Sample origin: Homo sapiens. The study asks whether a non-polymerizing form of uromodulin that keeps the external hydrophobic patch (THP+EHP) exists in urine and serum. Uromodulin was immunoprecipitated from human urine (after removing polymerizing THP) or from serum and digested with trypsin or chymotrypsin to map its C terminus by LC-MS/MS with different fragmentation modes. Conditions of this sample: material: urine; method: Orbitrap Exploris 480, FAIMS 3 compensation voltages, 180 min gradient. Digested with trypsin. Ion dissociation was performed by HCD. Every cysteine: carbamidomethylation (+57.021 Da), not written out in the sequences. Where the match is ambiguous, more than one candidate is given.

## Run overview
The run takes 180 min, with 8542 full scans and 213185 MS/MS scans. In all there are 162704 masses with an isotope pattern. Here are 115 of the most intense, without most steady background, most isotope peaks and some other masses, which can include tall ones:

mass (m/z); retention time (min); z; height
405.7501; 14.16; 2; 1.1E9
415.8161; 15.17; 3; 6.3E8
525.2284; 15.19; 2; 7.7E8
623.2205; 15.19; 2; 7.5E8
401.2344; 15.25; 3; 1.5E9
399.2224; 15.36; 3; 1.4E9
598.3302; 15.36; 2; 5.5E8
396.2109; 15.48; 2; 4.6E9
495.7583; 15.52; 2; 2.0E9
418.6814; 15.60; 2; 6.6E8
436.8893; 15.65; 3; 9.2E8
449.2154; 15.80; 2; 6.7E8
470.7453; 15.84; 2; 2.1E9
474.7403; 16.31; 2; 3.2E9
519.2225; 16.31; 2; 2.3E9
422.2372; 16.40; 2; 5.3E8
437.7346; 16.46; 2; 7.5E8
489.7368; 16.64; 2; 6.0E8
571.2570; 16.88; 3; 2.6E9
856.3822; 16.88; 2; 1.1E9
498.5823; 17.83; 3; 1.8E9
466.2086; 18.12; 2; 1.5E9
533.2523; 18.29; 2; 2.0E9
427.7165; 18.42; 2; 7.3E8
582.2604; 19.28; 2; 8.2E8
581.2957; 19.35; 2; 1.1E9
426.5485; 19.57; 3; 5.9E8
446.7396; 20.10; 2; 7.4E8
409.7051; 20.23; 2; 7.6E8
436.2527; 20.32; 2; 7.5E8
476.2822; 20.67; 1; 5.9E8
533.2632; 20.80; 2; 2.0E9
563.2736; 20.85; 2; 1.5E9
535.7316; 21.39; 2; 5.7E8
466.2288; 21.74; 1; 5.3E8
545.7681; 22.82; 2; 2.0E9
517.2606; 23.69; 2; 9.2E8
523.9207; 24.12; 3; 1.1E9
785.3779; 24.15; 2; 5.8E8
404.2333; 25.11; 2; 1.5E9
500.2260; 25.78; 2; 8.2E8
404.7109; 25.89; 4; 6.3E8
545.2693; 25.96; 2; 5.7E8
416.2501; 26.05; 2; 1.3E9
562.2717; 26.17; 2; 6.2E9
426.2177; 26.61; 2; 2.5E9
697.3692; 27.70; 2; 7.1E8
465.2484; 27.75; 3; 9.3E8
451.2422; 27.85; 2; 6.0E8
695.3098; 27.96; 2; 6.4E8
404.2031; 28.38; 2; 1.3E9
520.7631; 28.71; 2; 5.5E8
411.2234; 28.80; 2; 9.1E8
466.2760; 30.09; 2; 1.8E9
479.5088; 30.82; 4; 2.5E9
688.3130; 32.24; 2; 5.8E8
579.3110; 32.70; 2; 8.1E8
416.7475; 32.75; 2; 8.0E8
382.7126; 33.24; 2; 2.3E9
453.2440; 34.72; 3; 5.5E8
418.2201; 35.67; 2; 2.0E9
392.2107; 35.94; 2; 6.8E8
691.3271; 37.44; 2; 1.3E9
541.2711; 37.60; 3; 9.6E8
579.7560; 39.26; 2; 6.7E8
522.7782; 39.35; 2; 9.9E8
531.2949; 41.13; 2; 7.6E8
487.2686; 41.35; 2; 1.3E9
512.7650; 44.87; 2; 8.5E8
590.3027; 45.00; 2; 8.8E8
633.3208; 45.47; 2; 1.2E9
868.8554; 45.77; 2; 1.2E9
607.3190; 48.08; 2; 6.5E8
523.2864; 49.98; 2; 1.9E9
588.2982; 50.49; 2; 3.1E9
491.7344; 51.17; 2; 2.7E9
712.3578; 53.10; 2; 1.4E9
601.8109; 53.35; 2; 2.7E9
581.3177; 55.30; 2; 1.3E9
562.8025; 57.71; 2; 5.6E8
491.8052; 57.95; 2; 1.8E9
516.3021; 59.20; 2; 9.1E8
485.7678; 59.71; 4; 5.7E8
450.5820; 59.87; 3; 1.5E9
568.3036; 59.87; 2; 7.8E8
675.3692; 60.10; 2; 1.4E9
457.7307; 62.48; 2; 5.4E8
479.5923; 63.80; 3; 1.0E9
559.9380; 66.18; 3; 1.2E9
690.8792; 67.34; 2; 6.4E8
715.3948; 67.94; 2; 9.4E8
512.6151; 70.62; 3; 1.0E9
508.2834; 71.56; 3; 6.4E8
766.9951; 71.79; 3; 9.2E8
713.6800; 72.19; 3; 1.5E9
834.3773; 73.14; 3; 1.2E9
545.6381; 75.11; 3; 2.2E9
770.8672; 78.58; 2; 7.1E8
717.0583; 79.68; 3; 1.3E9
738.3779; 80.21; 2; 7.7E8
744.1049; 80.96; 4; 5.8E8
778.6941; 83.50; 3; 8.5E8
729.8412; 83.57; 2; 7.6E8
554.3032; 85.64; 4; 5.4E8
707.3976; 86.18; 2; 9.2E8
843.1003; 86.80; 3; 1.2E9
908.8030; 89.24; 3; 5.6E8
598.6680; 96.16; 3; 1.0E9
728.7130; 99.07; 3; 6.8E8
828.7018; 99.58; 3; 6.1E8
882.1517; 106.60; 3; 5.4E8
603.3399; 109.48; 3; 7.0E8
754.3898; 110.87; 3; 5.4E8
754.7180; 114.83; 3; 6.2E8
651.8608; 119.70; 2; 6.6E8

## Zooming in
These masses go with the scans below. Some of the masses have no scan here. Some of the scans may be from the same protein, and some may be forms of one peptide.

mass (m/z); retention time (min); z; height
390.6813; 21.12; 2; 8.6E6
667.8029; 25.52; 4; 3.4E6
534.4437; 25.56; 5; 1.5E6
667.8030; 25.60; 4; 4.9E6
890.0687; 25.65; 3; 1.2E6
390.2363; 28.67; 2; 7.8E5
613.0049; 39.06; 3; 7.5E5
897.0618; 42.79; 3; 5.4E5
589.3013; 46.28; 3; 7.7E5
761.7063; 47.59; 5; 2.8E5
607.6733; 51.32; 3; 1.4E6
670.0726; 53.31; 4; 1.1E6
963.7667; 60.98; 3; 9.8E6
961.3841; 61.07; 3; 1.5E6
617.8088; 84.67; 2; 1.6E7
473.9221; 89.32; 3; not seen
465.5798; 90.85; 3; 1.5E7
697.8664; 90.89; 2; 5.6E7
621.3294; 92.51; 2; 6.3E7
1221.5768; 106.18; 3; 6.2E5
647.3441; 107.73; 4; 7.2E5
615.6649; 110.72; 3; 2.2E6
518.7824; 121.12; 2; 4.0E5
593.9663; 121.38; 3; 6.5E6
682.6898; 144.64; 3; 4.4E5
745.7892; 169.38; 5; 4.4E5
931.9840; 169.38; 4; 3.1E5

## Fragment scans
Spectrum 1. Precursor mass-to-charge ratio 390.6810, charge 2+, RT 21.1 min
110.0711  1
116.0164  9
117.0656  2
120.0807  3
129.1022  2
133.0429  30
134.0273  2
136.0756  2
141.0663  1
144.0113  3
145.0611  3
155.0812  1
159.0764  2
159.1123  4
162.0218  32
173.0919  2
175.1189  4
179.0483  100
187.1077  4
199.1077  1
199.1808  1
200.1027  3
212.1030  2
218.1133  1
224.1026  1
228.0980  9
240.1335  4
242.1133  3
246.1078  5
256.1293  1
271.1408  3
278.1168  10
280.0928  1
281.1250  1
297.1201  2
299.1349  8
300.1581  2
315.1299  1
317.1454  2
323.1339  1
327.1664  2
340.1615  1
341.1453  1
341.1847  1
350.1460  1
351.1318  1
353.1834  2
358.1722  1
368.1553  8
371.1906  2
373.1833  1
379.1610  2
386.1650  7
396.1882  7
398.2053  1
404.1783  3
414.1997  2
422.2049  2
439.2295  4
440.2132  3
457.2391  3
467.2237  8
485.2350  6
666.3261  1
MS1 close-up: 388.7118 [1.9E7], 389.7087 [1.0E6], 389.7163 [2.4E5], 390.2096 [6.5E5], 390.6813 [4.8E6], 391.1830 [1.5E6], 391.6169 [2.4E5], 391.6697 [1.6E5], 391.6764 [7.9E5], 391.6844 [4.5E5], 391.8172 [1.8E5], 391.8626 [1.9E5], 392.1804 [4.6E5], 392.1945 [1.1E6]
Fragment annotation: 179.0483 [y1]; 278.1168 [y2]; 145.0611 [b2]; 246.1078 [b3]; 317.1454 [b4]; 404.1783 [b5]; 228.0980 [b3-H2O]; 299.1349 [b4-H2O]; 386.1650 [b5-H2O]; 485.2350 [b6-H2O]; 117.0656 [a2]; 218.1133 [a3]; 141.0663 [internal GT-H2O]; 155.0812 [internal TA-H2O]; 159.0764 [internal GT]; 159.1123 [internal SV-CO]; 173.0919 [internal TA]; 187.1077 [internal SV]; 133.0429 [imm(C(cam))]
First choice: SGTASVVC
Est. probability: 99%

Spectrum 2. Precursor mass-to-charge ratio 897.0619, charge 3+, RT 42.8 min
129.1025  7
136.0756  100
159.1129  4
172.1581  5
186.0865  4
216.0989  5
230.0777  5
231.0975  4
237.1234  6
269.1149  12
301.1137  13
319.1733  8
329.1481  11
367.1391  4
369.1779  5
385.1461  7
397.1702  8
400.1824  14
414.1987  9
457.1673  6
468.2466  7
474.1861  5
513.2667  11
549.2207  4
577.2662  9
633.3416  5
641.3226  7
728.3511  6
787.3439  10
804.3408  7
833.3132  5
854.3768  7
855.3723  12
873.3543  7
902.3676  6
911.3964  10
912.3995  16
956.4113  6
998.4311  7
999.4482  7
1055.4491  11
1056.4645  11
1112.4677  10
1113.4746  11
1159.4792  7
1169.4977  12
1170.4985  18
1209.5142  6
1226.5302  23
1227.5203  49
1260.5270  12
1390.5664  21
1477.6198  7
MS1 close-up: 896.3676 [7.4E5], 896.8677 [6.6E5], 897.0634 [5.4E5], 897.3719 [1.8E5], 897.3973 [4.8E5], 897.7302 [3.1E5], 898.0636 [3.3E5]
Fragment annotation: 269.1149 [y2]; 787.3439 [y7]; 902.3676 [y8]; 1159.4792 [y10]; 1260.5270 [y11]; 329.1481 [b3]; 400.1824 [b4]; 513.2667 [b5]; 641.3226 [b6]; 728.3511 [b7]; 1226.5302 [b12-NH3]; 301.1137 [internal DNA]; 414.1987 [internal DNAL]; 474.1861 [internal TEQD]; 136.0756 [imm(Y)]
First choice: VDNALQSGNSQESVTEQDSKDSTYS
Est. probability: 90%

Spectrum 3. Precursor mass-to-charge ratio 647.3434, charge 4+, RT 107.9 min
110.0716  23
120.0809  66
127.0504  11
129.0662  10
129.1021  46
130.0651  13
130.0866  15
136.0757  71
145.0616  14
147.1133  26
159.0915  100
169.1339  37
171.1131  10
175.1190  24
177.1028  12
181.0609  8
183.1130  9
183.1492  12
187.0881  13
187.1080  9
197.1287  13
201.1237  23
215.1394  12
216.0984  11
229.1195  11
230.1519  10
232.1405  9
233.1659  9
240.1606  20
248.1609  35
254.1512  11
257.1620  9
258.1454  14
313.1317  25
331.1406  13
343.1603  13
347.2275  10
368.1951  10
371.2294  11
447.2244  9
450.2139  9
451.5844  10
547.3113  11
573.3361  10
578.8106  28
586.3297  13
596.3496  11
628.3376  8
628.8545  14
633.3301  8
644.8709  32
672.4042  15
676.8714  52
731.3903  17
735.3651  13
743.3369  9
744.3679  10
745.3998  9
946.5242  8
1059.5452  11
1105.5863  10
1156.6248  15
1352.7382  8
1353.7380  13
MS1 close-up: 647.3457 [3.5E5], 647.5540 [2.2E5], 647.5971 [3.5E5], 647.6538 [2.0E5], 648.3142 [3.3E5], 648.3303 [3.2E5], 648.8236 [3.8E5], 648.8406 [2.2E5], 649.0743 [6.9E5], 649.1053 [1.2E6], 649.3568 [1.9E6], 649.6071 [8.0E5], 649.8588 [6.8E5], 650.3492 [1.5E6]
Fragment annotation: 147.1133 [y1]; 248.1609 [y2]; 347.2275 [y3]; 1156.6248 [y11]; 578.8106 [y11++]; 628.3376 [y12++]; 1352.7382 [y13]; 676.8714 [y13++]; 451.5844 [y13+++]; 145.0616 [b2]; 331.1406 [b3]; 129.1021 [y1-H2O]; 130.0866 [y1-NH3]; 230.1519 [y2-H2O]; 596.3496 [y12-CH4SO++]; 644.8709 [y13-CH4SO++]; 127.0504 [b2-H2O]; 313.1317 [b3-H2O]; 169.1339 [internal PV-CO]; 171.1131 [internal LG]; 183.1130 [internal VT-H2O]; 197.1287 [internal PV]; 201.1237 [internal VT]; 215.1394 [internal LT]; 216.0984 [internal SQ]; 254.1512 [internal PVG]; 258.1454 [internal TGV]; 371.2294 [internal LTGV]; 110.0716 [imm(H)]; 120.0809 [imm(F)]; 159.0915 [imm(W)]; 1353.7380 [y13 isotope]
First choice: GSWFLTGVLGSQPVGGQAHM[Oxidation]VLVTK isolated at M+1
Est. probability: 90%

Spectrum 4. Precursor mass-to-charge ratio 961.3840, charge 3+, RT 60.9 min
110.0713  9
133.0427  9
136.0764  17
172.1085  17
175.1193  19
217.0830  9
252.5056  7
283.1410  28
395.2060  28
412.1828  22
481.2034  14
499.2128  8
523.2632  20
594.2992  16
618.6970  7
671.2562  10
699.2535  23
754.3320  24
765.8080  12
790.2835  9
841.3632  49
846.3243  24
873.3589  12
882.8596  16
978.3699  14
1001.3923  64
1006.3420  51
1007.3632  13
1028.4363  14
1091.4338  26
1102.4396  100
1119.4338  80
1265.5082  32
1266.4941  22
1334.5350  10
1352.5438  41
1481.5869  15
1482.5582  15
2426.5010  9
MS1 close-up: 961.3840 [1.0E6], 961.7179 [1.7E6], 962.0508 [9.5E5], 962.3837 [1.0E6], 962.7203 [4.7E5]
Fragment annotation: 175.1193 [y1]; 395.2060 [y3]; 523.2632 [y4]; 594.2992 [y5]; 754.3320 [y6]; 841.3632 [y7]; 1001.3923 [y8]; 1102.4396 [y9]; 1265.5082 [y10]; 1352.5438 [y11]; 1481.5869 [y12]; 217.0830 [b2]; 699.2535 [b6]; 846.3243 [b7]; 1006.3420 [b8]; 1119.4338 [b9]; 765.8080 [b13++]; 412.1828 [y7-H2O++]; 1334.5350 [y11-H2O]; 873.3589 [y15-H2O++]; 671.2562 [a6]; 283.1410 [internal PGQ]; 499.2128 [internal PGQES]; 110.0713 [imm(H)]; 133.0427 [imm(C(cam))]; 136.0764 [imm(Y)]
First choice: TDGCQHFCLPGQESYTCSCAQGYR
Est. probability: 99%

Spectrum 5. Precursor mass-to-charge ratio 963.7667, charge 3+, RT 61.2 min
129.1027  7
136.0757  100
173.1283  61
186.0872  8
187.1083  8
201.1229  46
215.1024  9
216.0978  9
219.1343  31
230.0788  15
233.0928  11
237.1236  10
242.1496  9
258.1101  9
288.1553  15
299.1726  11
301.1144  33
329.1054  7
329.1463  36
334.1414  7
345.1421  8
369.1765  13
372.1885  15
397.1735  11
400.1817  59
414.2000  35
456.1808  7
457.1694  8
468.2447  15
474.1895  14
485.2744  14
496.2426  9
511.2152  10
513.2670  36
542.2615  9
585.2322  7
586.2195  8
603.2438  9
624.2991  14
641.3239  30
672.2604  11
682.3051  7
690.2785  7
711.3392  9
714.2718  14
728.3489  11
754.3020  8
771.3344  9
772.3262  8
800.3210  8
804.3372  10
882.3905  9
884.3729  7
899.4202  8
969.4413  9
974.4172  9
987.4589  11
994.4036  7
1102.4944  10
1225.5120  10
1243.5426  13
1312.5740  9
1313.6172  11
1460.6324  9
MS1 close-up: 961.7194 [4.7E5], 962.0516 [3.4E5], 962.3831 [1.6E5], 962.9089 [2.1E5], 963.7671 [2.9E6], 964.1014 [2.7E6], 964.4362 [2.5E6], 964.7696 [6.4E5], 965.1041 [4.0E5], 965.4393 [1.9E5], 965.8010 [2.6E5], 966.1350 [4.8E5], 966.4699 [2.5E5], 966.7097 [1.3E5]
Relative to scan 2, the neutral mass is about 200.11 Da heavier. The peaks in common include scan 2's b3, b4, b5, b6 and b7. Moved by the same mass: that scan's y7 to 987.4589 (y9 here), y8 to 1102.4944 (y10 here), y11 to 1460.6324 (y13 here).
Fragment annotation: 219.1343 [y2]; 772.3262 [y7]; 987.4589 [y9]; 1102.4944 [y10]; 1460.6324 [y13]; 215.1024 [b2]; 329.1463 [b3]; 400.1817 [b4]; 513.2670 [b5]; 641.3239 [b6]; 728.3489 [b7]; 899.4202 [b9]; 1243.5426 [b12]; 201.1229 [y2-H2O]; 288.1553 [y3-H2O]; 496.2426 [b5-NH3]; 624.2991 [b6-NH3]; 711.3392 [b7-NH3]; 882.3905 [b9-NH3]; 969.4413 [b10-NH3]; 1312.5740 [b13-H2O]; 187.1083 [a2]; 372.1885 [a4]; 485.2744 [a5]; 186.0872 [internal NA]; 216.0978 [internal QS]; 230.0788 [internal DN]; 242.1496 [internal LQ]; 258.1101 [internal QE]; 299.1726 [internal NAL]; 301.1144 [internal DNA]; 345.1421 [internal SQE]; 414.2000 [internal DNAL]; 136.0757 [imm(Y)]
First choice: VDNALQSGNSQESVTEQDSKDSTYSLS
Est. probability: 99%

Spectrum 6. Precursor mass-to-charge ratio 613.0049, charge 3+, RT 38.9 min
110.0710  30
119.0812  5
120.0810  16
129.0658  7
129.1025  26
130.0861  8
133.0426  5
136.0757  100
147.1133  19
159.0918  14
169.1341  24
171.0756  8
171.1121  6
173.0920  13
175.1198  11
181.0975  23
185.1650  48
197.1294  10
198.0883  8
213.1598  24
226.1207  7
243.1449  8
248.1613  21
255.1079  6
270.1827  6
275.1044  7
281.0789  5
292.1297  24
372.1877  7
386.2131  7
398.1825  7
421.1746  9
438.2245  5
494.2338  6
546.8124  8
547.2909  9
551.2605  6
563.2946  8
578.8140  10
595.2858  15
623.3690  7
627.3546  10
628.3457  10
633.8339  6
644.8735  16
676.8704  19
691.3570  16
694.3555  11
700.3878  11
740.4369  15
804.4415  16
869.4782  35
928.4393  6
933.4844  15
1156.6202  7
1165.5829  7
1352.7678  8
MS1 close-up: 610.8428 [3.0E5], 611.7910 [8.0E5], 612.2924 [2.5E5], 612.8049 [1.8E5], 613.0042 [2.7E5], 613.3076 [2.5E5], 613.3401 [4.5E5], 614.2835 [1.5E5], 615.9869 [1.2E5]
Fragment annotation: 147.1133 [y1]; 248.1613 [y2]; 1156.6202 [y11]; 578.8140 [y11++]; 628.3457 [y12++]; 676.8704 [y13++]; 869.4782 [y17++]; 213.1598 [b2]; 270.1827 [b3]; 129.1025 [y1-H2O]; 130.0861 [y1-NH3]; 546.8124 [y11-CH4SO++]; 644.8735 [y13-CH4SO++]; 185.1650 [a2]; 110.0710 [imm(H)]
First choice: VLGSQPVGGQAHM[Oxidation]VLVTK
Est. probability: 90%

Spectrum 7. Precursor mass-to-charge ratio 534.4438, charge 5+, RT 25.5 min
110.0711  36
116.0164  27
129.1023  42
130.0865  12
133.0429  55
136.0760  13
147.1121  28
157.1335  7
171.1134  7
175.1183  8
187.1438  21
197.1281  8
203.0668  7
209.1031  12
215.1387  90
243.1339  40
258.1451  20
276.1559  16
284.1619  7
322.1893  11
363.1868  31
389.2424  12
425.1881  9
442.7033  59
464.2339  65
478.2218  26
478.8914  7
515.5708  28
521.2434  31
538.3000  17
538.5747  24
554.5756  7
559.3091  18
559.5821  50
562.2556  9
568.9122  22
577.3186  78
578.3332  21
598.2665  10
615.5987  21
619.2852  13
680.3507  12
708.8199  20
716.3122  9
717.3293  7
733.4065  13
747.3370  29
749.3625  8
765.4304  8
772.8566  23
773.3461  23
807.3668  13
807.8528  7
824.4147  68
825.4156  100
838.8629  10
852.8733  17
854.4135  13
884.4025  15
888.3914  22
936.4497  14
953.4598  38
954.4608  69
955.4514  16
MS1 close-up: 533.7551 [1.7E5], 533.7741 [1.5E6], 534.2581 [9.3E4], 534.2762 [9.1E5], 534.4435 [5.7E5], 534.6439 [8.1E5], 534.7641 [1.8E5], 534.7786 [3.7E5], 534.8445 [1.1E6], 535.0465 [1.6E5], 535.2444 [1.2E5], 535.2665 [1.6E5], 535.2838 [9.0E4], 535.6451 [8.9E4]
Fragment annotation: 147.1121 [y1]; 276.1559 [y2]; 363.1868 [y3]; 464.2339 [y4]; 577.3186 [y5]; 733.4065 [y7]; 171.1134 [b2]; 708.8199 [b12++]; 772.8566 [b13++]; 515.5708 [b13+++]; 852.8733 [b14++]; 568.9122 [b14+++]; 888.3914 [b15++]; 129.1023 [y1-H2O]; 130.0865 [y1-NH3]; 258.1451 [y2-H2O]; 559.3091 [y5-H2O]; 110.0711 [imm(H)]; 133.0429 [imm(C(cam))]
First choice: LGEDHKQCVPHDQCACGVLTSEK
Est. probability: 99%

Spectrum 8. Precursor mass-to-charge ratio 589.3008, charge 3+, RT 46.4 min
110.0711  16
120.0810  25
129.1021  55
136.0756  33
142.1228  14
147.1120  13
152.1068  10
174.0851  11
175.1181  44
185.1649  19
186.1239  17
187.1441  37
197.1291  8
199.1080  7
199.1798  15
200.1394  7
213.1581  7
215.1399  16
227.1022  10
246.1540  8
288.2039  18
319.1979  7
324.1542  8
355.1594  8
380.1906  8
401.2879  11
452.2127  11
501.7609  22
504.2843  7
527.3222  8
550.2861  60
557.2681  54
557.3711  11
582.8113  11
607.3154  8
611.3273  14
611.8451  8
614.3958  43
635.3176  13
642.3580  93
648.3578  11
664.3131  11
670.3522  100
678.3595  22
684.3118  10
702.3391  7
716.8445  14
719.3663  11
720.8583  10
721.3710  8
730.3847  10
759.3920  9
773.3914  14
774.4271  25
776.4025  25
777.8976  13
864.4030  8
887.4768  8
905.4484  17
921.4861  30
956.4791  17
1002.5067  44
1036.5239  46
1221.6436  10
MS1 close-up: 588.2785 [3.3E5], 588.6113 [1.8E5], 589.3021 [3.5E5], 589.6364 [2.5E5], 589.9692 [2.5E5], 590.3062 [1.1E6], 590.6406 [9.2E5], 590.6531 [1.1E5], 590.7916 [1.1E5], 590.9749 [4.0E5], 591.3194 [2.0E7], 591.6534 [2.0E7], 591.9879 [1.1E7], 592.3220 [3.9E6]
Fragment annotation: 175.1181 [y1]; 288.2039 [y2]; 401.2879 [y3]; 557.3711 [y5]; 614.3958 [y6]; 774.4271 [y7]; 921.4861 [y8]; 1036.5239 [y9]; 582.8113 [y10++]; 1221.6436 [y11]; 611.3273 [y11++]; 719.3663 [y13++]; 215.1399 [b2]; 730.3847 [b7]; 197.1291 [b2-H2O]; 187.1441 [a2]; 120.0810 [imm(F)]
First choice: LTNSEGKDFCGGVIIR
Est. probability: 99%

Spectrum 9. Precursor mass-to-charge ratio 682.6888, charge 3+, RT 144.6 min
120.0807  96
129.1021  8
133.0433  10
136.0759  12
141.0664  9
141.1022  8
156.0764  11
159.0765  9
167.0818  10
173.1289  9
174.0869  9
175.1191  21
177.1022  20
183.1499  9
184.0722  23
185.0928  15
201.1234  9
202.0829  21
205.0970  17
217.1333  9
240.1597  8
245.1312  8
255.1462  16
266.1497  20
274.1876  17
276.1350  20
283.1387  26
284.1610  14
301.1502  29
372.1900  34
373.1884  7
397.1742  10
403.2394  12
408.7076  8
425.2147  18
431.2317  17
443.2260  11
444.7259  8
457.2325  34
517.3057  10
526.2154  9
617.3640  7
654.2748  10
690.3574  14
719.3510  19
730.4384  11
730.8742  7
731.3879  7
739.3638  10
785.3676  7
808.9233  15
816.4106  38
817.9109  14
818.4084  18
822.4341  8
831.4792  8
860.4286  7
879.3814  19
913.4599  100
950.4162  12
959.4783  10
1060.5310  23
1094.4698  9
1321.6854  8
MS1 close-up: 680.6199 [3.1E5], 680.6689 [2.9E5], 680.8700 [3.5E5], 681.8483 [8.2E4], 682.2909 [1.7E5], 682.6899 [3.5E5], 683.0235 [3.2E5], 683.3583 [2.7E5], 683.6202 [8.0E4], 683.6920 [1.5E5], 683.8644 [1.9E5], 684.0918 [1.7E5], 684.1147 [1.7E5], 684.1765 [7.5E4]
Fragment annotation: 517.3057 [y4]; 719.3510 [y6]; 816.4106 [y7]; 408.7076 [y7++]; 913.4599 [y8]; 457.2325 [y8++]; 1060.5310 [y9]; 202.0829 [b2]; 301.1502 [b3]; 372.1900 [b4]; 443.2260 [b5]; 129.1021 [y1-H2O]; 184.0722 [b2-H2O]; 283.1387 [b3-H2O]; 425.2147 [b5-H2O]; 174.0869 [a2]; 167.0818 [internal PS-H2O]; 173.1289 [internal TV-CO]; 185.0928 [internal PS]; 201.1234 [internal TV]; 266.1497 [internal PSV-H2O]; 284.1610 [internal PSV]; 397.1742 [internal PPSD]; 431.2317 [internal PSVF]; 526.2154 [internal PPSDE]; 654.2748 [internal PPSDEQ]; 120.0807 [imm(F)]
First choice: [Carbamyl]-GTVAAPSVFIFPPSDEQLK
Est. probability: 85%

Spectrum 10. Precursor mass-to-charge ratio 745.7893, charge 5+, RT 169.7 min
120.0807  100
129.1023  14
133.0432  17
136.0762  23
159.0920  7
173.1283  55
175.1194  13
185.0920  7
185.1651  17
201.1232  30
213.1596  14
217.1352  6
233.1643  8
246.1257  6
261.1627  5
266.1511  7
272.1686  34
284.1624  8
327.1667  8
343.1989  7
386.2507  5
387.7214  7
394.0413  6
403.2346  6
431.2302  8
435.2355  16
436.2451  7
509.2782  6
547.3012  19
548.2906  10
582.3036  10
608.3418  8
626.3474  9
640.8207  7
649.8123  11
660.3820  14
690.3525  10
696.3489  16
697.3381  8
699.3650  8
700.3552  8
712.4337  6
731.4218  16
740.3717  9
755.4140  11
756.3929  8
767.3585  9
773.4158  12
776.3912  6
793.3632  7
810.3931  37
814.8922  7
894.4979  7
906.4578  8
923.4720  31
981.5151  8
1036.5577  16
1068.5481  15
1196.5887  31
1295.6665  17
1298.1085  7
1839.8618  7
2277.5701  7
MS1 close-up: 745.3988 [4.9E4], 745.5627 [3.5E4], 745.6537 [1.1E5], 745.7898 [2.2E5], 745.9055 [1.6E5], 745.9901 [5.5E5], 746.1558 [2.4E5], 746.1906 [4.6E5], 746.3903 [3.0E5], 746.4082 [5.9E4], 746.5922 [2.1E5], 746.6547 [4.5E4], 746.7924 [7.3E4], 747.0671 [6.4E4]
Fragment annotation: 175.1194 [y1]; 272.1686 [y2]; 435.2355 [y3]; 582.3036 [y4]; 696.3489 [y5]; 810.3931 [y6]; 923.4720 [y7]; 1036.5577 [y8]; 1196.5887 [y9]; 1295.6665 [y10]; 201.1232 [b2]; 343.1989 [b4]; 626.3474 [b7]; 773.4158 [b8]; 793.3632 [y6-NH3]; 906.4578 [y7-NH3]; 509.2782 [b6-H2O]; 608.3418 [b7-H2O]; 755.4140 [b8-H2O]; 173.1283 [a2]; 185.0920 [internal PS]; 266.1511 [internal PSV-H2O]; 284.1624 [internal PSV]; 327.1667 [internal AAPS]; 431.2302 [internal PSVF]; 120.0807 [imm(F)]; 133.0432 [imm(C(cam))]; 136.0762 [imm(Y)]
First choice: TVAAPSVFIFPPSDEQLKSGTASVVCLLNNFYPR
Est. probability: 90%

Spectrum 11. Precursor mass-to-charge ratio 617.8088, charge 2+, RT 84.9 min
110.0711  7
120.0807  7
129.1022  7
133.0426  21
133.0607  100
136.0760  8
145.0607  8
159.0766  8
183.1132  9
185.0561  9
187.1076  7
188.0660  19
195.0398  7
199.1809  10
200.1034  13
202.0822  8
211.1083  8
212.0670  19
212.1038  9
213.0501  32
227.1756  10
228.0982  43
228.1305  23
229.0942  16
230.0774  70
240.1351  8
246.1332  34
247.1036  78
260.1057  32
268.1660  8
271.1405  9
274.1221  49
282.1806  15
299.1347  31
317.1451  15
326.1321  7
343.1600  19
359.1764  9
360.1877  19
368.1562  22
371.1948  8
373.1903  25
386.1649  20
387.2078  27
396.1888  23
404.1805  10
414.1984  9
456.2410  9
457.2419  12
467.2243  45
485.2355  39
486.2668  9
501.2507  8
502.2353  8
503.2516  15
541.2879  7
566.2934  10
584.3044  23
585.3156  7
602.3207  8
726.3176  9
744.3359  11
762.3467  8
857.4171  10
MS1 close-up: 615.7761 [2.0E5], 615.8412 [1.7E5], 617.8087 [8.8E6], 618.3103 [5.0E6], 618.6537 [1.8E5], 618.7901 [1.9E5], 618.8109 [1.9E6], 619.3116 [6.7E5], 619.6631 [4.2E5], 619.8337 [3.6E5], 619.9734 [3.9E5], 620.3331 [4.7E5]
Relative to scan 1, the neutral mass is about 454.26 Da heavier. The peaks in common include scan 1's b2, b4 and b5.
Fragment annotation: 133.0607 [y1]; 247.1036 [y2]; 360.1877 [y3]; 145.0607 [b2]; 317.1451 [b4]; 404.1805 [b5]; 762.3467 [b8]; 229.0942 [y2-H2O]; 230.0774 [y2-NH3]; 343.1600 [y3-NH3]; 456.2410 [y4-NH3]; 228.0982 [b3-H2O]; 299.1347 [b4-H2O]; 386.1649 [b5-H2O]; 485.2355 [b6-H2O]; 584.3044 [b7-H2O]; 744.3359 [b8-H2O]; 857.4171 [b9-H2O]; 159.0766 [internal GT]; 187.1076 [internal SV]; 199.1809 [internal LL-CO]; 227.1756 [internal LL]; 260.1057 [internal VC]; 274.1221 [internal CL]; 359.1764 [internal VVC]; 373.1903 [internal VCL]; 387.2078 [internal CLL]; 501.2507 [internal CLLN]; 133.0426 [imm(C(cam))]
First choice: SGTASVVCLLNN
Est. probability: 99%

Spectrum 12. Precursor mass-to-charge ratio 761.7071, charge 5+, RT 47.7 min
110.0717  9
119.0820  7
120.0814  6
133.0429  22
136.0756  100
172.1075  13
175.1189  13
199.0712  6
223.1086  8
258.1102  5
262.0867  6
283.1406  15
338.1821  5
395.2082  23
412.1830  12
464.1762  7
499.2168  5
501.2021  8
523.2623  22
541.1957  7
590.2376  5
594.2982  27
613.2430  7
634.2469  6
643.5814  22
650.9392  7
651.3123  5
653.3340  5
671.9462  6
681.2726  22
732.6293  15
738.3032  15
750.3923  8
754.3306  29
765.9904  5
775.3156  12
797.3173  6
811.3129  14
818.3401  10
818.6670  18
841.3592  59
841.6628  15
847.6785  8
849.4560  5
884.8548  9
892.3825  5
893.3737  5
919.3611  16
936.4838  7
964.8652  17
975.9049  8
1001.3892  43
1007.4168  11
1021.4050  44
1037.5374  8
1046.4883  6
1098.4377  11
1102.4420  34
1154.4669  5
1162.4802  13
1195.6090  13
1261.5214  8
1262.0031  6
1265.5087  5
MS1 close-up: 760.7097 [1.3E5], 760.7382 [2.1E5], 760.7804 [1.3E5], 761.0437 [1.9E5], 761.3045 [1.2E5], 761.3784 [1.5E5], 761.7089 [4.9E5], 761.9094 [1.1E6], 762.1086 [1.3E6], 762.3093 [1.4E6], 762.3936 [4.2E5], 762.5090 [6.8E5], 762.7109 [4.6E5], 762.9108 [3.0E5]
Compared with scan 4, the neutral mass is about 922.37 Da heavier. Recurring here: scan 4's y3, y4, y5, y6, y7, y8, y9 and y10.
Fragment annotation: 175.1189 [y1]; 338.1821 [y2]; 395.2082 [y3]; 523.2623 [y4]; 594.2982 [y5]; 754.3306 [y6]; 841.3592 [y7]; 1001.3892 [y8]; 501.2021 [y8++]; 1102.4420 [y9]; 1265.5087 [y10]; 811.3129 [b13++]; 884.8548 [b14++]; 590.2376 [b14+++]; 964.8652 [b15++]; 643.5814 [b15+++]; 1021.4050 [b16++]; 681.2726 [b16+++]; 1098.4377 [b18++]; 732.6293 [b18+++]; 1162.4802 [b19++]; 775.3156 [b19+++]; 818.3401 [b20+++]; 412.1830 [y7-H2O++]; 262.0867 [b4-H2O++]; 1007.4168 [b8-NH3]; 1261.5214 [b21-H2O++]; 1262.0031 [b21-NH3++]; 258.1102 [internal QE]; 283.1406 [internal PGQ]; 499.2168 [internal PGQES]; 110.0717 [imm(H)]; 120.0814 [imm(F)]; 133.0429 [imm(C(cam))]; 136.0756 [imm(Y)]; 818.6670 [b20+++ isotope]
First choice: NECHPERTDGCQHFCLPGQESYTCSCAQGYR
Est. probability: 99%

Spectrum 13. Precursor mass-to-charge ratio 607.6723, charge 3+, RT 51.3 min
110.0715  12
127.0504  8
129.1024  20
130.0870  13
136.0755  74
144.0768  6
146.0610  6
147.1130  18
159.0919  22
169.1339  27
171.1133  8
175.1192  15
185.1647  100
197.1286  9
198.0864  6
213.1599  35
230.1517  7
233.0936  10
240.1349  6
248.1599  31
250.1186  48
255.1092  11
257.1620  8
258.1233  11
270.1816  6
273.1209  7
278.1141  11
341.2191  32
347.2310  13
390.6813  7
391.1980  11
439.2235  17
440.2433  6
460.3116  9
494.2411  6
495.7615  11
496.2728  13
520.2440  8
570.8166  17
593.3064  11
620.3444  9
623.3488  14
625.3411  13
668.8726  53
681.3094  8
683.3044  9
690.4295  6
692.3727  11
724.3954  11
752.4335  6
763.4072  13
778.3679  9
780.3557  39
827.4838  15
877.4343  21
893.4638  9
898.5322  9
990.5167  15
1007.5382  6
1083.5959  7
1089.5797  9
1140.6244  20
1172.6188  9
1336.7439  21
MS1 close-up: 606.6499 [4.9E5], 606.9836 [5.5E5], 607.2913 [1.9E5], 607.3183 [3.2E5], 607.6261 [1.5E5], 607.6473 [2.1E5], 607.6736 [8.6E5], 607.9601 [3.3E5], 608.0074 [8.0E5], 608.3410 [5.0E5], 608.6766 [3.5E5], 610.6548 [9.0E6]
Against scan 6, the neutral mass is about 16.00 Da lighter. The peaks in common include that scan's b2, b3, y1 and y2. Moved by the same mass, divided by the ion's charge: scan 6's y11 to 1140.6244, y11++ to 570.8166, y12++ to 620.3444, y13++ to 668.8726.
Fragment annotation: 147.1130 [y1]; 248.1599 [y2]; 347.2310 [y3]; 460.3116 [y4]; 690.4295 [y6]; 827.4838 [y7]; 898.5322 [y8]; 1083.5959 [y10]; 1140.6244 [y11]; 570.8166 [y11++]; 620.3444 [y12++]; 1336.7439 [y13]; 668.8726 [y13++]; 213.1599 [b2]; 270.1816 [b3]; 129.1024 [y1-H2O]; 130.0870 [y1-NH3]; 230.1517 [y2-H2O]; 724.3954 [y14-NH3++]; 185.1647 [a2]; 255.1092 [internal GSQ-H2O]; 273.1209 [internal GSQ]; 110.0715 [imm(H)]
First choice: VLGSQPVGGQAHMVLVTK
Est. probability: 99%

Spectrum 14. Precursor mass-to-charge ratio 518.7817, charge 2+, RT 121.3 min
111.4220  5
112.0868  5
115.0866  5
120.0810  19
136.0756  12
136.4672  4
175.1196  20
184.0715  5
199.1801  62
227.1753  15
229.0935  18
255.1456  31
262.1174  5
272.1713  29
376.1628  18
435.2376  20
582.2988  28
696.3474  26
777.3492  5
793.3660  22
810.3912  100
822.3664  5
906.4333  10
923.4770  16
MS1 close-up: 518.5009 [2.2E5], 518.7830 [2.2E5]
Relative to scan 10, this peptide measures about 2688.36 Da lighter. Shared peaks include that scan's y1, y2, y3, y4, y5, y6 and y7.
Fragment annotation: 175.1196 [y1]; 272.1713 [y2]; 435.2376 [y3]; 582.2988 [y4]; 696.3474 [y5]; 810.3912 [y6]; 923.4770 [y7]; 227.1753 [b2]; 255.1456 [y2-NH3]; 793.3660 [y6-NH3]; 199.1801 [a2]; 229.0935 [internal NN]; 262.1174 [internal NF]; 376.1628 [internal NNF]; 112.0868 [imm(R-NH3)]; 120.0810 [imm(F)]; 136.0756 [imm(Y)]
First choice: LLNNFYPR
Est. probability: 99%

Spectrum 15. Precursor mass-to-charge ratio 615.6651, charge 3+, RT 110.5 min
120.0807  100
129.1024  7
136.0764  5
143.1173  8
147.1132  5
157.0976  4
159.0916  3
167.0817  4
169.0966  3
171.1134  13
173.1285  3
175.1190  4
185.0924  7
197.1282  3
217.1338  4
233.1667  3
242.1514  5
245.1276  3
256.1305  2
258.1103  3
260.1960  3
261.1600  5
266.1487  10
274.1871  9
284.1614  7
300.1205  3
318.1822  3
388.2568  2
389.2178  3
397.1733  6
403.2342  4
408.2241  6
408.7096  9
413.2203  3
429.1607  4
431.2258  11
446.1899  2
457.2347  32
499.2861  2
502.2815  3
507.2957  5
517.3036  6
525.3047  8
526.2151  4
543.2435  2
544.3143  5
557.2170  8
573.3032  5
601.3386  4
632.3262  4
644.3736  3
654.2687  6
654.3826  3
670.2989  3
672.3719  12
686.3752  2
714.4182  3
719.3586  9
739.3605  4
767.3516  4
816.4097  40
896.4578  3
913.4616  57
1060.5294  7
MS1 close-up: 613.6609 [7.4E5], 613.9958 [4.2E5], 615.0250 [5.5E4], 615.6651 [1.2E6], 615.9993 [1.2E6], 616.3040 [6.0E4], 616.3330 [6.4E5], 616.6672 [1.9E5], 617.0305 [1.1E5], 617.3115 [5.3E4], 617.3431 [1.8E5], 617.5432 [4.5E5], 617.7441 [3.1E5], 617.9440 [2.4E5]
Relative to scan 9, this peptide measures about 201.07 Da lighter. Shared peaks include scan 9's y4, y6, y7, y7++, y8, y8++ and y9. Moved by the same mass: scan 9's b4 to 171.1134 (b2 here), b5 to 242.1514 (b3 here).
Fragment annotation: 147.1132 [y1]; 260.1960 [y2]; 388.2568 [y3]; 517.3036 [y4]; 632.3262 [y5]; 719.3586 [y6]; 816.4097 [y7]; 408.7096 [y7++]; 913.4616 [y8]; 457.2347 [y8++]; 1060.5294 [y9]; 171.1134 [b2]; 242.1514 [b3]; 525.3047 [b6]; 672.3719 [b7]; 129.1024 [y1-H2O]; 499.2861 [y4-H2O]; 408.2241 [b5-H2O]; 507.2957 [b6-H2O]; 143.1173 [a2]; 644.3736 [a7]; 157.0976 [internal PS-CO]; 167.0817 [internal PS-H2O]; 169.0966 [internal AP]; 185.0924 [internal PS]; 217.1338 [internal FP-CO]; 233.1667 [internal FI-CO]; 245.1276 [internal FP]; 256.1305 [internal APS]; 258.1103 [internal EQ]; 261.1600 [internal FI]; 266.1487 [internal PSV-H2O]; 284.1614 [internal PSV]; 300.1205 [internal PSD]; 397.1733 [internal PPSD]; 429.1607 [internal PSDE]; 526.2151 [internal PPSDE]; 544.3143 [internal PSVFI]; 120.0807 [imm(F)]
First choice: VAAPSVFIFPPSDEQLK
Est. probability: 99%

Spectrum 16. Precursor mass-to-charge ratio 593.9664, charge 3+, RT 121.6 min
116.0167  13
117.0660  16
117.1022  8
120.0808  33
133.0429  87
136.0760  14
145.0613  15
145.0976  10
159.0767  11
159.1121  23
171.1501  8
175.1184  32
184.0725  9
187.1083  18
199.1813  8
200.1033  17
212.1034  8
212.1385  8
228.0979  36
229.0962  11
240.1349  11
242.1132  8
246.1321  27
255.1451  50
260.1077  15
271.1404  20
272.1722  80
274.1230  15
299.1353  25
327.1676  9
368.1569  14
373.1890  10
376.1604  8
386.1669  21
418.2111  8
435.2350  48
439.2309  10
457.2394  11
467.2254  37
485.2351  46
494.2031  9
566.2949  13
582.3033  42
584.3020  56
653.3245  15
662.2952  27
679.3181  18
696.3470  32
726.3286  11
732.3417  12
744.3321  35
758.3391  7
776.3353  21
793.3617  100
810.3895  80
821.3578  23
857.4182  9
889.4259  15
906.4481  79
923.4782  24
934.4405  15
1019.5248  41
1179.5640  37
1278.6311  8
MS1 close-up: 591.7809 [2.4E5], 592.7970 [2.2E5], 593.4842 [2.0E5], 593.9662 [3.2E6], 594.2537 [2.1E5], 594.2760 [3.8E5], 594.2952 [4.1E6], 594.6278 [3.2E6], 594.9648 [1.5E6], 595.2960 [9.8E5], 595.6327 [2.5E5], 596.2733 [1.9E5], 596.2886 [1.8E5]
Against scan 14, the neutral mass is about 743.33 Da heavier. Recurring here: that scan's y1, y2, y3, y4, y5, y6 and y7.
Fragment annotation: 175.1184 [y1]; 272.1722 [y2]; 435.2350 [y3]; 582.3033 [y4]; 696.3470 [y5]; 810.3895 [y6]; 923.4782 [y7]; 145.0613 [b2]; 386.1669 [b5]; 485.2351 [b6]; 584.3020 [b7]; 744.3321 [b8]; 857.4182 [b9]; 255.1451 [y2-NH3]; 418.2111 [y3-NH3]; 679.3181 [y5-NH3]; 793.3617 [y6-NH3]; 906.4481 [y7-NH3]; 1019.5248 [y8-NH3]; 1179.5640 [y9-NH3]; 1278.6311 [y10-NH3]; 228.0979 [b3-H2O]; 299.1353 [b4-H2O]; 368.1569 [b5-H2O]; 467.2254 [b6-H2O]; 566.2949 [b7-H2O]; 726.3286 [b8-H2O]; 117.0660 [a2]; 457.2394 [a6]; 159.0767 [internal GT]; 240.1349 [internal AS[Dehydrated]V]; 242.1132 [internal TAS[Dehydrated]]; 260.1077 [internal VC]; 274.1230 [internal CL]; 373.1890 [internal VCL]; 376.1604 [internal NNF]; 120.0808 [imm(F)]; 133.0429 [imm(C(cam))]; 136.0760 [imm(Y)]
First choice: SGTAS[Dehydrated]VVCLLNNFYPR
Est. probability: 65%
Not ruled out: SGT[Dehydrated]ASVVCLLNNFYPR (confidence 20%)
The site of the modification is ambiguous.

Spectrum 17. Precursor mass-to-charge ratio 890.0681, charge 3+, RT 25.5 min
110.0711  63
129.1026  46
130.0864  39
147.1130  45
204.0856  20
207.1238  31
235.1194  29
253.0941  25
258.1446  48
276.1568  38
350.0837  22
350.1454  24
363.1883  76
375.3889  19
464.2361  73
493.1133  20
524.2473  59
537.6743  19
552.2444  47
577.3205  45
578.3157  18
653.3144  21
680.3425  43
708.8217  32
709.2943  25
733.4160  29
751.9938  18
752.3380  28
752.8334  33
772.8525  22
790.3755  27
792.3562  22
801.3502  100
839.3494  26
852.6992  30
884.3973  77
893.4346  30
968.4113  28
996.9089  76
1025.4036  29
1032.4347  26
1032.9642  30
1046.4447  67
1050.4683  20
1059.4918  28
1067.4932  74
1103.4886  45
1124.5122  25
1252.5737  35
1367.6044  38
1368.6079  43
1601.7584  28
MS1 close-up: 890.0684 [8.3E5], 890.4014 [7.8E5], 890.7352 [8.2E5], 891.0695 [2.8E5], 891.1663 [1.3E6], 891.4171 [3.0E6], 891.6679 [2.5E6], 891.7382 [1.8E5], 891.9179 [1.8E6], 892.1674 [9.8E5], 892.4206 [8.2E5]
Same neutral mass as scan 7, at another charge and at about the same time. Recurring here: that scan's b12++, b13++, y1, y2, y3, y4, y5 and y7.
Fragment annotation: 147.1130 [y1]; 276.1568 [y2]; 363.1883 [y3]; 464.2361 [y4]; 577.3205 [y5]; 733.4160 [y7]; 893.4346 [y8]; 1124.5122 [y10]; 1252.5737 [y11]; 1367.6044 [y12]; 752.8334 [y13++]; 801.3502 [y14++]; 552.2444 [b5]; 680.3425 [b6]; 968.4113 [b8]; 1067.4932 [b9]; 708.8217 [b12++]; 772.8525 [b13++]; 996.9089 [b17++]; 1046.4447 [b18++]; 129.1026 [y1-H2O]; 130.0864 [y1-NH3]; 258.1446 [y2-H2O]; 792.3562 [y14-H2O++]; 790.3755 [b7-H2O]; 1050.4683 [b9-NH3]; 524.2473 [a5]; 884.3973 [parent-NH3+++]; 207.1238 [internal PH-CO]; 235.1194 [internal PH]; 253.0941 [internal DH]; 350.1454 [internal PHD]; 110.0711 [imm(H)]; 1368.6079 [y12 isotope]
First choice: LGEDHKQCVPHDQCACGVLTSEK
Est. probability: 99%

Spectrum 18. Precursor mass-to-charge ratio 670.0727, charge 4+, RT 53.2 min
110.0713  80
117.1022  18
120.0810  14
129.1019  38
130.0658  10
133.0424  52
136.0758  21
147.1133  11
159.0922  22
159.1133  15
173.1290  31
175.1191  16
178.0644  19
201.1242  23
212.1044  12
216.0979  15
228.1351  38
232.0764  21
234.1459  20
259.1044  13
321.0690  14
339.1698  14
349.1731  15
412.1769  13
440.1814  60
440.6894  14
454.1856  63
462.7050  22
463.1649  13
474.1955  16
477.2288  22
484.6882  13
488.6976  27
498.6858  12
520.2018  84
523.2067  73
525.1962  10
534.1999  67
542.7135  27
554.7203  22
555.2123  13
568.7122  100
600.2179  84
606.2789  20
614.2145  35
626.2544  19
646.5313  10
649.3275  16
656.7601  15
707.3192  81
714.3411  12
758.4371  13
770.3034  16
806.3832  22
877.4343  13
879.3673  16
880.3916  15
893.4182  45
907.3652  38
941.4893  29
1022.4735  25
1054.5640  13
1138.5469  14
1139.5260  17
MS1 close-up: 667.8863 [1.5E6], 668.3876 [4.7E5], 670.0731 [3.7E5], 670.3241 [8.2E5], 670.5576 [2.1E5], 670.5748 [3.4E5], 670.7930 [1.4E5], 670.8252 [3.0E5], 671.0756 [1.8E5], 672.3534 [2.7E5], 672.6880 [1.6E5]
Fragment annotation: 147.1133 [y1]; 234.1459 [y2]; 349.1731 [y3]; 477.2288 [y4]; 606.2789 [y5]; 707.3192 [y6]; 806.3832 [y7]; 893.4182 [y8]; 1022.4735 [y9]; 228.1351 [b2]; 941.4893 [b8]; 1054.5640 [b9]; 129.1019 [y1-H2O]; 259.1044 [internal SGN]; 159.0922 [imm(W)]
First choice: VQWKVDNALQSGNSQESVTEQDSK
Est. probability: 99%

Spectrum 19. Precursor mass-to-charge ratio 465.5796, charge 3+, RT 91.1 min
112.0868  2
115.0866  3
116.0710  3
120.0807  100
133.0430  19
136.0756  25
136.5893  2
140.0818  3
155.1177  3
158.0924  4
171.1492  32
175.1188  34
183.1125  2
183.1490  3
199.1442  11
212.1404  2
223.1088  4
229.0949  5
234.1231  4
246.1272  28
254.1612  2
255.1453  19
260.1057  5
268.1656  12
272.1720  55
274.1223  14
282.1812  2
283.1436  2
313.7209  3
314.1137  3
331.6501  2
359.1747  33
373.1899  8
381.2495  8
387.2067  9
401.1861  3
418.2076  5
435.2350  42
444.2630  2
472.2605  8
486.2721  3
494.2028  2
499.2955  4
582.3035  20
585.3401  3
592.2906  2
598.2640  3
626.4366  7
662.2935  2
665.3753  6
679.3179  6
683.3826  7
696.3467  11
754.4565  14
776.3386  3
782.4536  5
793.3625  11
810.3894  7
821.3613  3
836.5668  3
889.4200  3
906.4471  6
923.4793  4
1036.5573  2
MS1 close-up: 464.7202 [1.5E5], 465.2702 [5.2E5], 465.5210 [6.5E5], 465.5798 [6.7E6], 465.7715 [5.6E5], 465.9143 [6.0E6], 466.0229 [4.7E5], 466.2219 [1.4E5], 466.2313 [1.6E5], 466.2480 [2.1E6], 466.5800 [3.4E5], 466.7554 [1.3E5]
Against scan 14, the neutral mass is about 358.17 Da heavier. Shared peaks include scan 14's y1, y2, y3, y4, y5, y6 and y7. Shifted by that mass: that scan's b2 to 585.3401 (b5 here).
Fragment annotation: 175.1188 [y1]; 272.1720 [y2]; 136.5893 [y2++]; 435.2350 [y3]; 582.3035 [y4]; 696.3467 [y5]; 810.3894 [y6]; 923.4793 [y7]; 1036.5573 [y8]; 199.1442 [b2]; 359.1747 [b3]; 472.2605 [b4]; 585.3401 [b5]; 158.0924 [y1-NH3]; 254.1612 [y2-H2O]; 255.1453 [y2-NH3]; 418.2076 [y3-NH3]; 283.1436 [y4-NH3++]; 679.3179 [y5-NH3]; 793.3625 [y6-NH3]; 906.4471 [y7-NH3]; 171.1492 [a2]; 444.2630 [a4]; 229.0949 [internal NN]; 246.1272 [internal CL-CO]; 260.1057 [internal VC]; 274.1223 [internal CL]; 373.1899 [internal VCL]; 387.2067 [internal CLL]; 486.2721 [internal VCLL]; 112.0868 [imm(R-NH3)]; 120.0807 [imm(F)]; 133.0430 [imm(C(cam))]; 136.0756 [imm(Y)]
First choice: VVCLLNNFYPR
Est. probability: 99%

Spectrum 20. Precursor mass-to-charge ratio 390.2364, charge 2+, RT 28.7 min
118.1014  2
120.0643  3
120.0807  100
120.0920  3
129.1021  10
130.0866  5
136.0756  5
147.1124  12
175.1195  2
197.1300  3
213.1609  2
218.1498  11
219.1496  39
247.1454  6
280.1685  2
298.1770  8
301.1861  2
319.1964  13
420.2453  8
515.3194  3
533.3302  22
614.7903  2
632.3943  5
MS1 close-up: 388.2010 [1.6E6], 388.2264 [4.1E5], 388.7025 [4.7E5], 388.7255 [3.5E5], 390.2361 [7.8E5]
Fragment annotation: 147.1124 [y1]; 218.1498 [y2]; 319.1964 [y3]; 420.2453 [y4]; 533.3302 [y5]; 632.3943 [y6]; 247.1454 [b2]; 129.1021 [y1-H2O]; 130.0866 [y1-NH3]; 301.1861 [y3-H2O]; 515.3194 [y5-H2O]; 219.1496 [a2]; 213.1609 [internal VL]; 120.0807 [imm(F)]
First choice: FVLTTAK
Est. probability: 99%

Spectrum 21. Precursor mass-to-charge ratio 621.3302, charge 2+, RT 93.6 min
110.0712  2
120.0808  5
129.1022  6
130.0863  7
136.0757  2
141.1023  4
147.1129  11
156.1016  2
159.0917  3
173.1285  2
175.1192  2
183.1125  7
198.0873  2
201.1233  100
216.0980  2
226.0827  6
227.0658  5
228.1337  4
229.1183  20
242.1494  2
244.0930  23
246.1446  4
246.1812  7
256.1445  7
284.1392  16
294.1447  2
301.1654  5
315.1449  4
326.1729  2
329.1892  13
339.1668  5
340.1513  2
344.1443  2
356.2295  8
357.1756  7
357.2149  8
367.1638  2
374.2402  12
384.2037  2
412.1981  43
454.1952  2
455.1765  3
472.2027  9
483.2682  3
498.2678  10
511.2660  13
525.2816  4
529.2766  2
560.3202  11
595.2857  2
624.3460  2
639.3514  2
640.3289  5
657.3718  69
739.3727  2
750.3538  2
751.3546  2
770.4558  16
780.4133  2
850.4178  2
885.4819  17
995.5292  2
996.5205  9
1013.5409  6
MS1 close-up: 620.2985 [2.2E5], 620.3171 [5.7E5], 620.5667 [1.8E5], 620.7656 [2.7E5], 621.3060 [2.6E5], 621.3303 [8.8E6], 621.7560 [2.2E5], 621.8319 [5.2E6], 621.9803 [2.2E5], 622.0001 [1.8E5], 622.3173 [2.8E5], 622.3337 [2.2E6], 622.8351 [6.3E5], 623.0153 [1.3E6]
Fragment annotation: 147.1129 [y1]; 246.1812 [y2]; 374.2402 [y3]; 560.3202 [y4]; 657.3718 [y5]; 329.1892 [y5++]; 770.4558 [y6]; 885.4819 [y7]; 1013.5409 [y8]; 229.1183 [b2]; 357.1756 [b3]; 472.2027 [b4]; 129.1022 [y1-H2O]; 130.0863 [y1-NH3]; 356.2295 [y3-H2O]; 357.2149 [y3-NH3]; 995.5292 [y8-H2O]; 996.5205 [y8-NH3]; 498.2678 [y8-H2O++]; 339.1668 [b3-H2O]; 340.1513 [b3-NH3]; 454.1952 [b4-H2O]; 455.1765 [b4-NH3]; 201.1233 [a2]; 216.0980 [internal QD-CO]; 228.1337 [internal QV]; 242.1494 [internal LQ]; 244.0930 [internal QD]; 256.1445 [internal PW-CO]; 284.1392 [internal PW]; 315.1449 [internal WQ]; 326.1729 [internal DLP]; 412.1981 [internal PWQ]; 511.2660 [internal PWQV]; 525.2816 [internal LPWQ]; 159.0917 [imm(W)]
First choice: DLQDLPWQVK
Est. probability: 99%

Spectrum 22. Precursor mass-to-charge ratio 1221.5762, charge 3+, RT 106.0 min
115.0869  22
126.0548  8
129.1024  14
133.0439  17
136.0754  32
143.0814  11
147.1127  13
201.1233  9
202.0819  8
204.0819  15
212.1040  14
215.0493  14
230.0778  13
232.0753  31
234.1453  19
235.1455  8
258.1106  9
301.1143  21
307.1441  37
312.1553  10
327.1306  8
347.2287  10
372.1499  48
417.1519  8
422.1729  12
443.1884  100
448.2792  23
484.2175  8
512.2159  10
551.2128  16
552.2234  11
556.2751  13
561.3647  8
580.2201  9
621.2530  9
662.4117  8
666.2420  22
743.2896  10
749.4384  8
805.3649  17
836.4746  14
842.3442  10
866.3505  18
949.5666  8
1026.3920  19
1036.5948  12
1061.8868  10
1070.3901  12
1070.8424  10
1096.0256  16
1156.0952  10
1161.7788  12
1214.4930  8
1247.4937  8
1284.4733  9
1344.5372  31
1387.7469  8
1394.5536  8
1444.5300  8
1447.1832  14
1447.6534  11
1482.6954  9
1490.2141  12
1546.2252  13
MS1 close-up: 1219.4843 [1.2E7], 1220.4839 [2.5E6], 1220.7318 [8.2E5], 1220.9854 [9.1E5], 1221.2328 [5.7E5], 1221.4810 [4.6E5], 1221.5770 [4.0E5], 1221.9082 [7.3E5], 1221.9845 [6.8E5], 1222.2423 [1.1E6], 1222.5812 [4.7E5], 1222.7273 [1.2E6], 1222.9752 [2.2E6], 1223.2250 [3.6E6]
Fragment annotation: 147.1127 [y1]; 234.1453 [y2]; 347.2287 [y3]; 448.2792 [y4]; 561.3647 [y5]; 662.4117 [y6]; 749.4384 [y7]; 836.4746 [y8]; 949.5666 [y9]; 1036.5948 [y10]; 1387.7469 [y13]; 1096.0256 [y20++]; 1490.2141 [y28++]; 143.0814 [b1]; 258.1106 [b2]; 372.1499 [b3]; 443.1884 [b4]; 556.2751 [b5]; 129.1024 [y1-H2O]; 115.0869 [a1]; 201.1233 [internal VT]; 202.0819 [internal NS]; 230.0778 [internal DN]; 301.1143 [internal DNA]; 136.0754 [imm(Y)]
First choice: [Carbamyl]-VDNALQSGNSQESVTEQDSKDSTYSLSSTLTLSK
Est. probability: 90%

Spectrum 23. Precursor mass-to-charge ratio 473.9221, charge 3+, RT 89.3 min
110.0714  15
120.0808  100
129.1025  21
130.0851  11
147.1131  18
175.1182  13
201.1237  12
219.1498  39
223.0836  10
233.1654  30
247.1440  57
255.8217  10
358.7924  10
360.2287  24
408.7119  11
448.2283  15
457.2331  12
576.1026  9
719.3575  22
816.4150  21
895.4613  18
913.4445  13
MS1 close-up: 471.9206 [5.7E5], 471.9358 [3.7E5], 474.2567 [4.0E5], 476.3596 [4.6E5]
Against scan 15, the neutral mass is about 425.23 Da lighter. The peaks in common include that scan's y1, y6, y7, y7++, y8 and y8++. Moved by the same mass: that scan's b7 to 247.1440 (b2 here).
Fragment annotation: 147.1131 [y1]; 719.3575 [y6]; 816.4150 [y7]; 408.7119 [y7++]; 913.4445 [y8]; 457.2331 [y8++]; 247.1440 [b2]; 360.2287 [b3]; 129.1025 [y1-H2O]; 130.0851 [y1-NH3]; 895.4613 [y8-H2O]; 448.2283 [y8-H2O++]; 219.1498 [a2]; 120.0808 [imm(F)]
First choice: VFIFPPSDEQLK
Est. probability: 99%

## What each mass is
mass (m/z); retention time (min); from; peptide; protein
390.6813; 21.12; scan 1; SGTASVVC; Immunoglobulin kappa light chain (P0DOX7) (or a close relative)
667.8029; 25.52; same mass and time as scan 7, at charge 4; LGEDHKQCVPHDQCACGVLTSEK; PROZ
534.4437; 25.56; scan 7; LGEDHKQCVPHDQCACGVLTSEK; PROZ
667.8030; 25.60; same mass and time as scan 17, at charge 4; LGEDHKQCVPHDQCACGVLTSEK; PROZ
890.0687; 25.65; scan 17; LGEDHKQCVPHDQCACGVLTSEK; PROZ
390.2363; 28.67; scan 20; FVLTTAK; PROZ
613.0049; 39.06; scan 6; VLGSQPVGGQAHM[Oxidation]VLVTK; PROZ
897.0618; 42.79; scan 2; VDNALQSGNSQESVTEQDSKDSTYS; Immunoglobulin kappa light chain (P0DOX7) (or a close relative)
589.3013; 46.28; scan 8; LTNSEGKDFCGGVIIR; PROZ
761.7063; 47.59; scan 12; NECHPERTDGCQHFCLPGQESYTCSCAQGYR; PROZ
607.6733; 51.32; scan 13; VLGSQPVGGQAHMVLVTK; PROZ
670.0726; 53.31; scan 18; VQWKVDNALQSGNSQESVTEQDSK; Immunoglobulin kappa light chain (P0DOX7) (or a close relative)
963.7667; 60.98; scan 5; VDNALQSGNSQESVTEQDSKDSTYSLS; Immunoglobulin kappa light chain (P0DOX7) (or a close relative)
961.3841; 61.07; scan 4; TDGCQHFCLPGQESYTCSCAQGYR; PROZ
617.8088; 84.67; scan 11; SGTASVVCLLNN; Immunoglobulin kappa light chain (P0DOX7) (or a close relative)
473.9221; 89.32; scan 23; VFIFPPSDEQLK; Immunoglobulin kappa light chain (P0DOX7) (or a close relative)
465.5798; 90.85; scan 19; VVCLLNNFYPR; Immunoglobulin kappa light chain (P0DOX7) (or a close relative)
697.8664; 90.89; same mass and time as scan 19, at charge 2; VVCLLNNFYPR; Immunoglobulin kappa light chain (P0DOX7) (or a close relative)
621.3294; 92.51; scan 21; DLQDLPWQVK; PROZ
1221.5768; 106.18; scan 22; [Carbamyl]-VDNALQSGNSQESVTEQDSKDSTYSLSSTLTLSK; Immunoglobulin kappa light chain (P0DOX7) (or a close relative)
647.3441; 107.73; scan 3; GSWFLTGVLGSQPVGGQAHM[Oxidation]VLVTK isolated at M+1; PROZ
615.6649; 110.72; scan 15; VAAPSVFIFPPSDEQLK; Immunoglobulin kappa light chain (P0DOX7) (or a close relative)
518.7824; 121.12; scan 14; LLNNFYPR; Immunoglobulin kappa light chain (P0DOX7) (or a close relative)
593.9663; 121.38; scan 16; SGTAS[Dehydrated]VVCLLNNFYPR (site uncertain); Immunoglobulin kappa light chain (P0DOX7) (or a close relative)
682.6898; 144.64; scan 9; [Carbamyl]-GTVAAPSVFIFPPSDEQLK; Immunoglobulin kappa light chain (P0DOX7)
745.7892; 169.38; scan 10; TVAAPSVFIFPPSDEQLKSGTASVVCLLNNFYPR; Immunoglobulin kappa light chain (P0DOX7) (or a close relative)
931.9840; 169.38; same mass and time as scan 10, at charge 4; TVAAPSVFIFPPSDEQLKSGTASVVCLLNNFYPR; Immunoglobulin kappa light chain (P0DOX7) (or a close relative)

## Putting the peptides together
- Scans 1, 2, 5, 9, 10, 11, 14, 15, 16, 18, 19, 22 and 23: 13 peptides of Immunoglobulin kappa light chain (P0DOX7). These scans cover residues 108-142 and 146-183 of its 214 residues. 12 of the peptides could also come from a close relative.
- Scans 3, 4, 6, 7, 8, 12, 13, 17, 20 and 21: 8 peptides of Vitamin K-dependent protein Z (PROZ, P22891). These scans cover residues 127-180, 184-209, 212-218 and 363-387 of its 400 residues.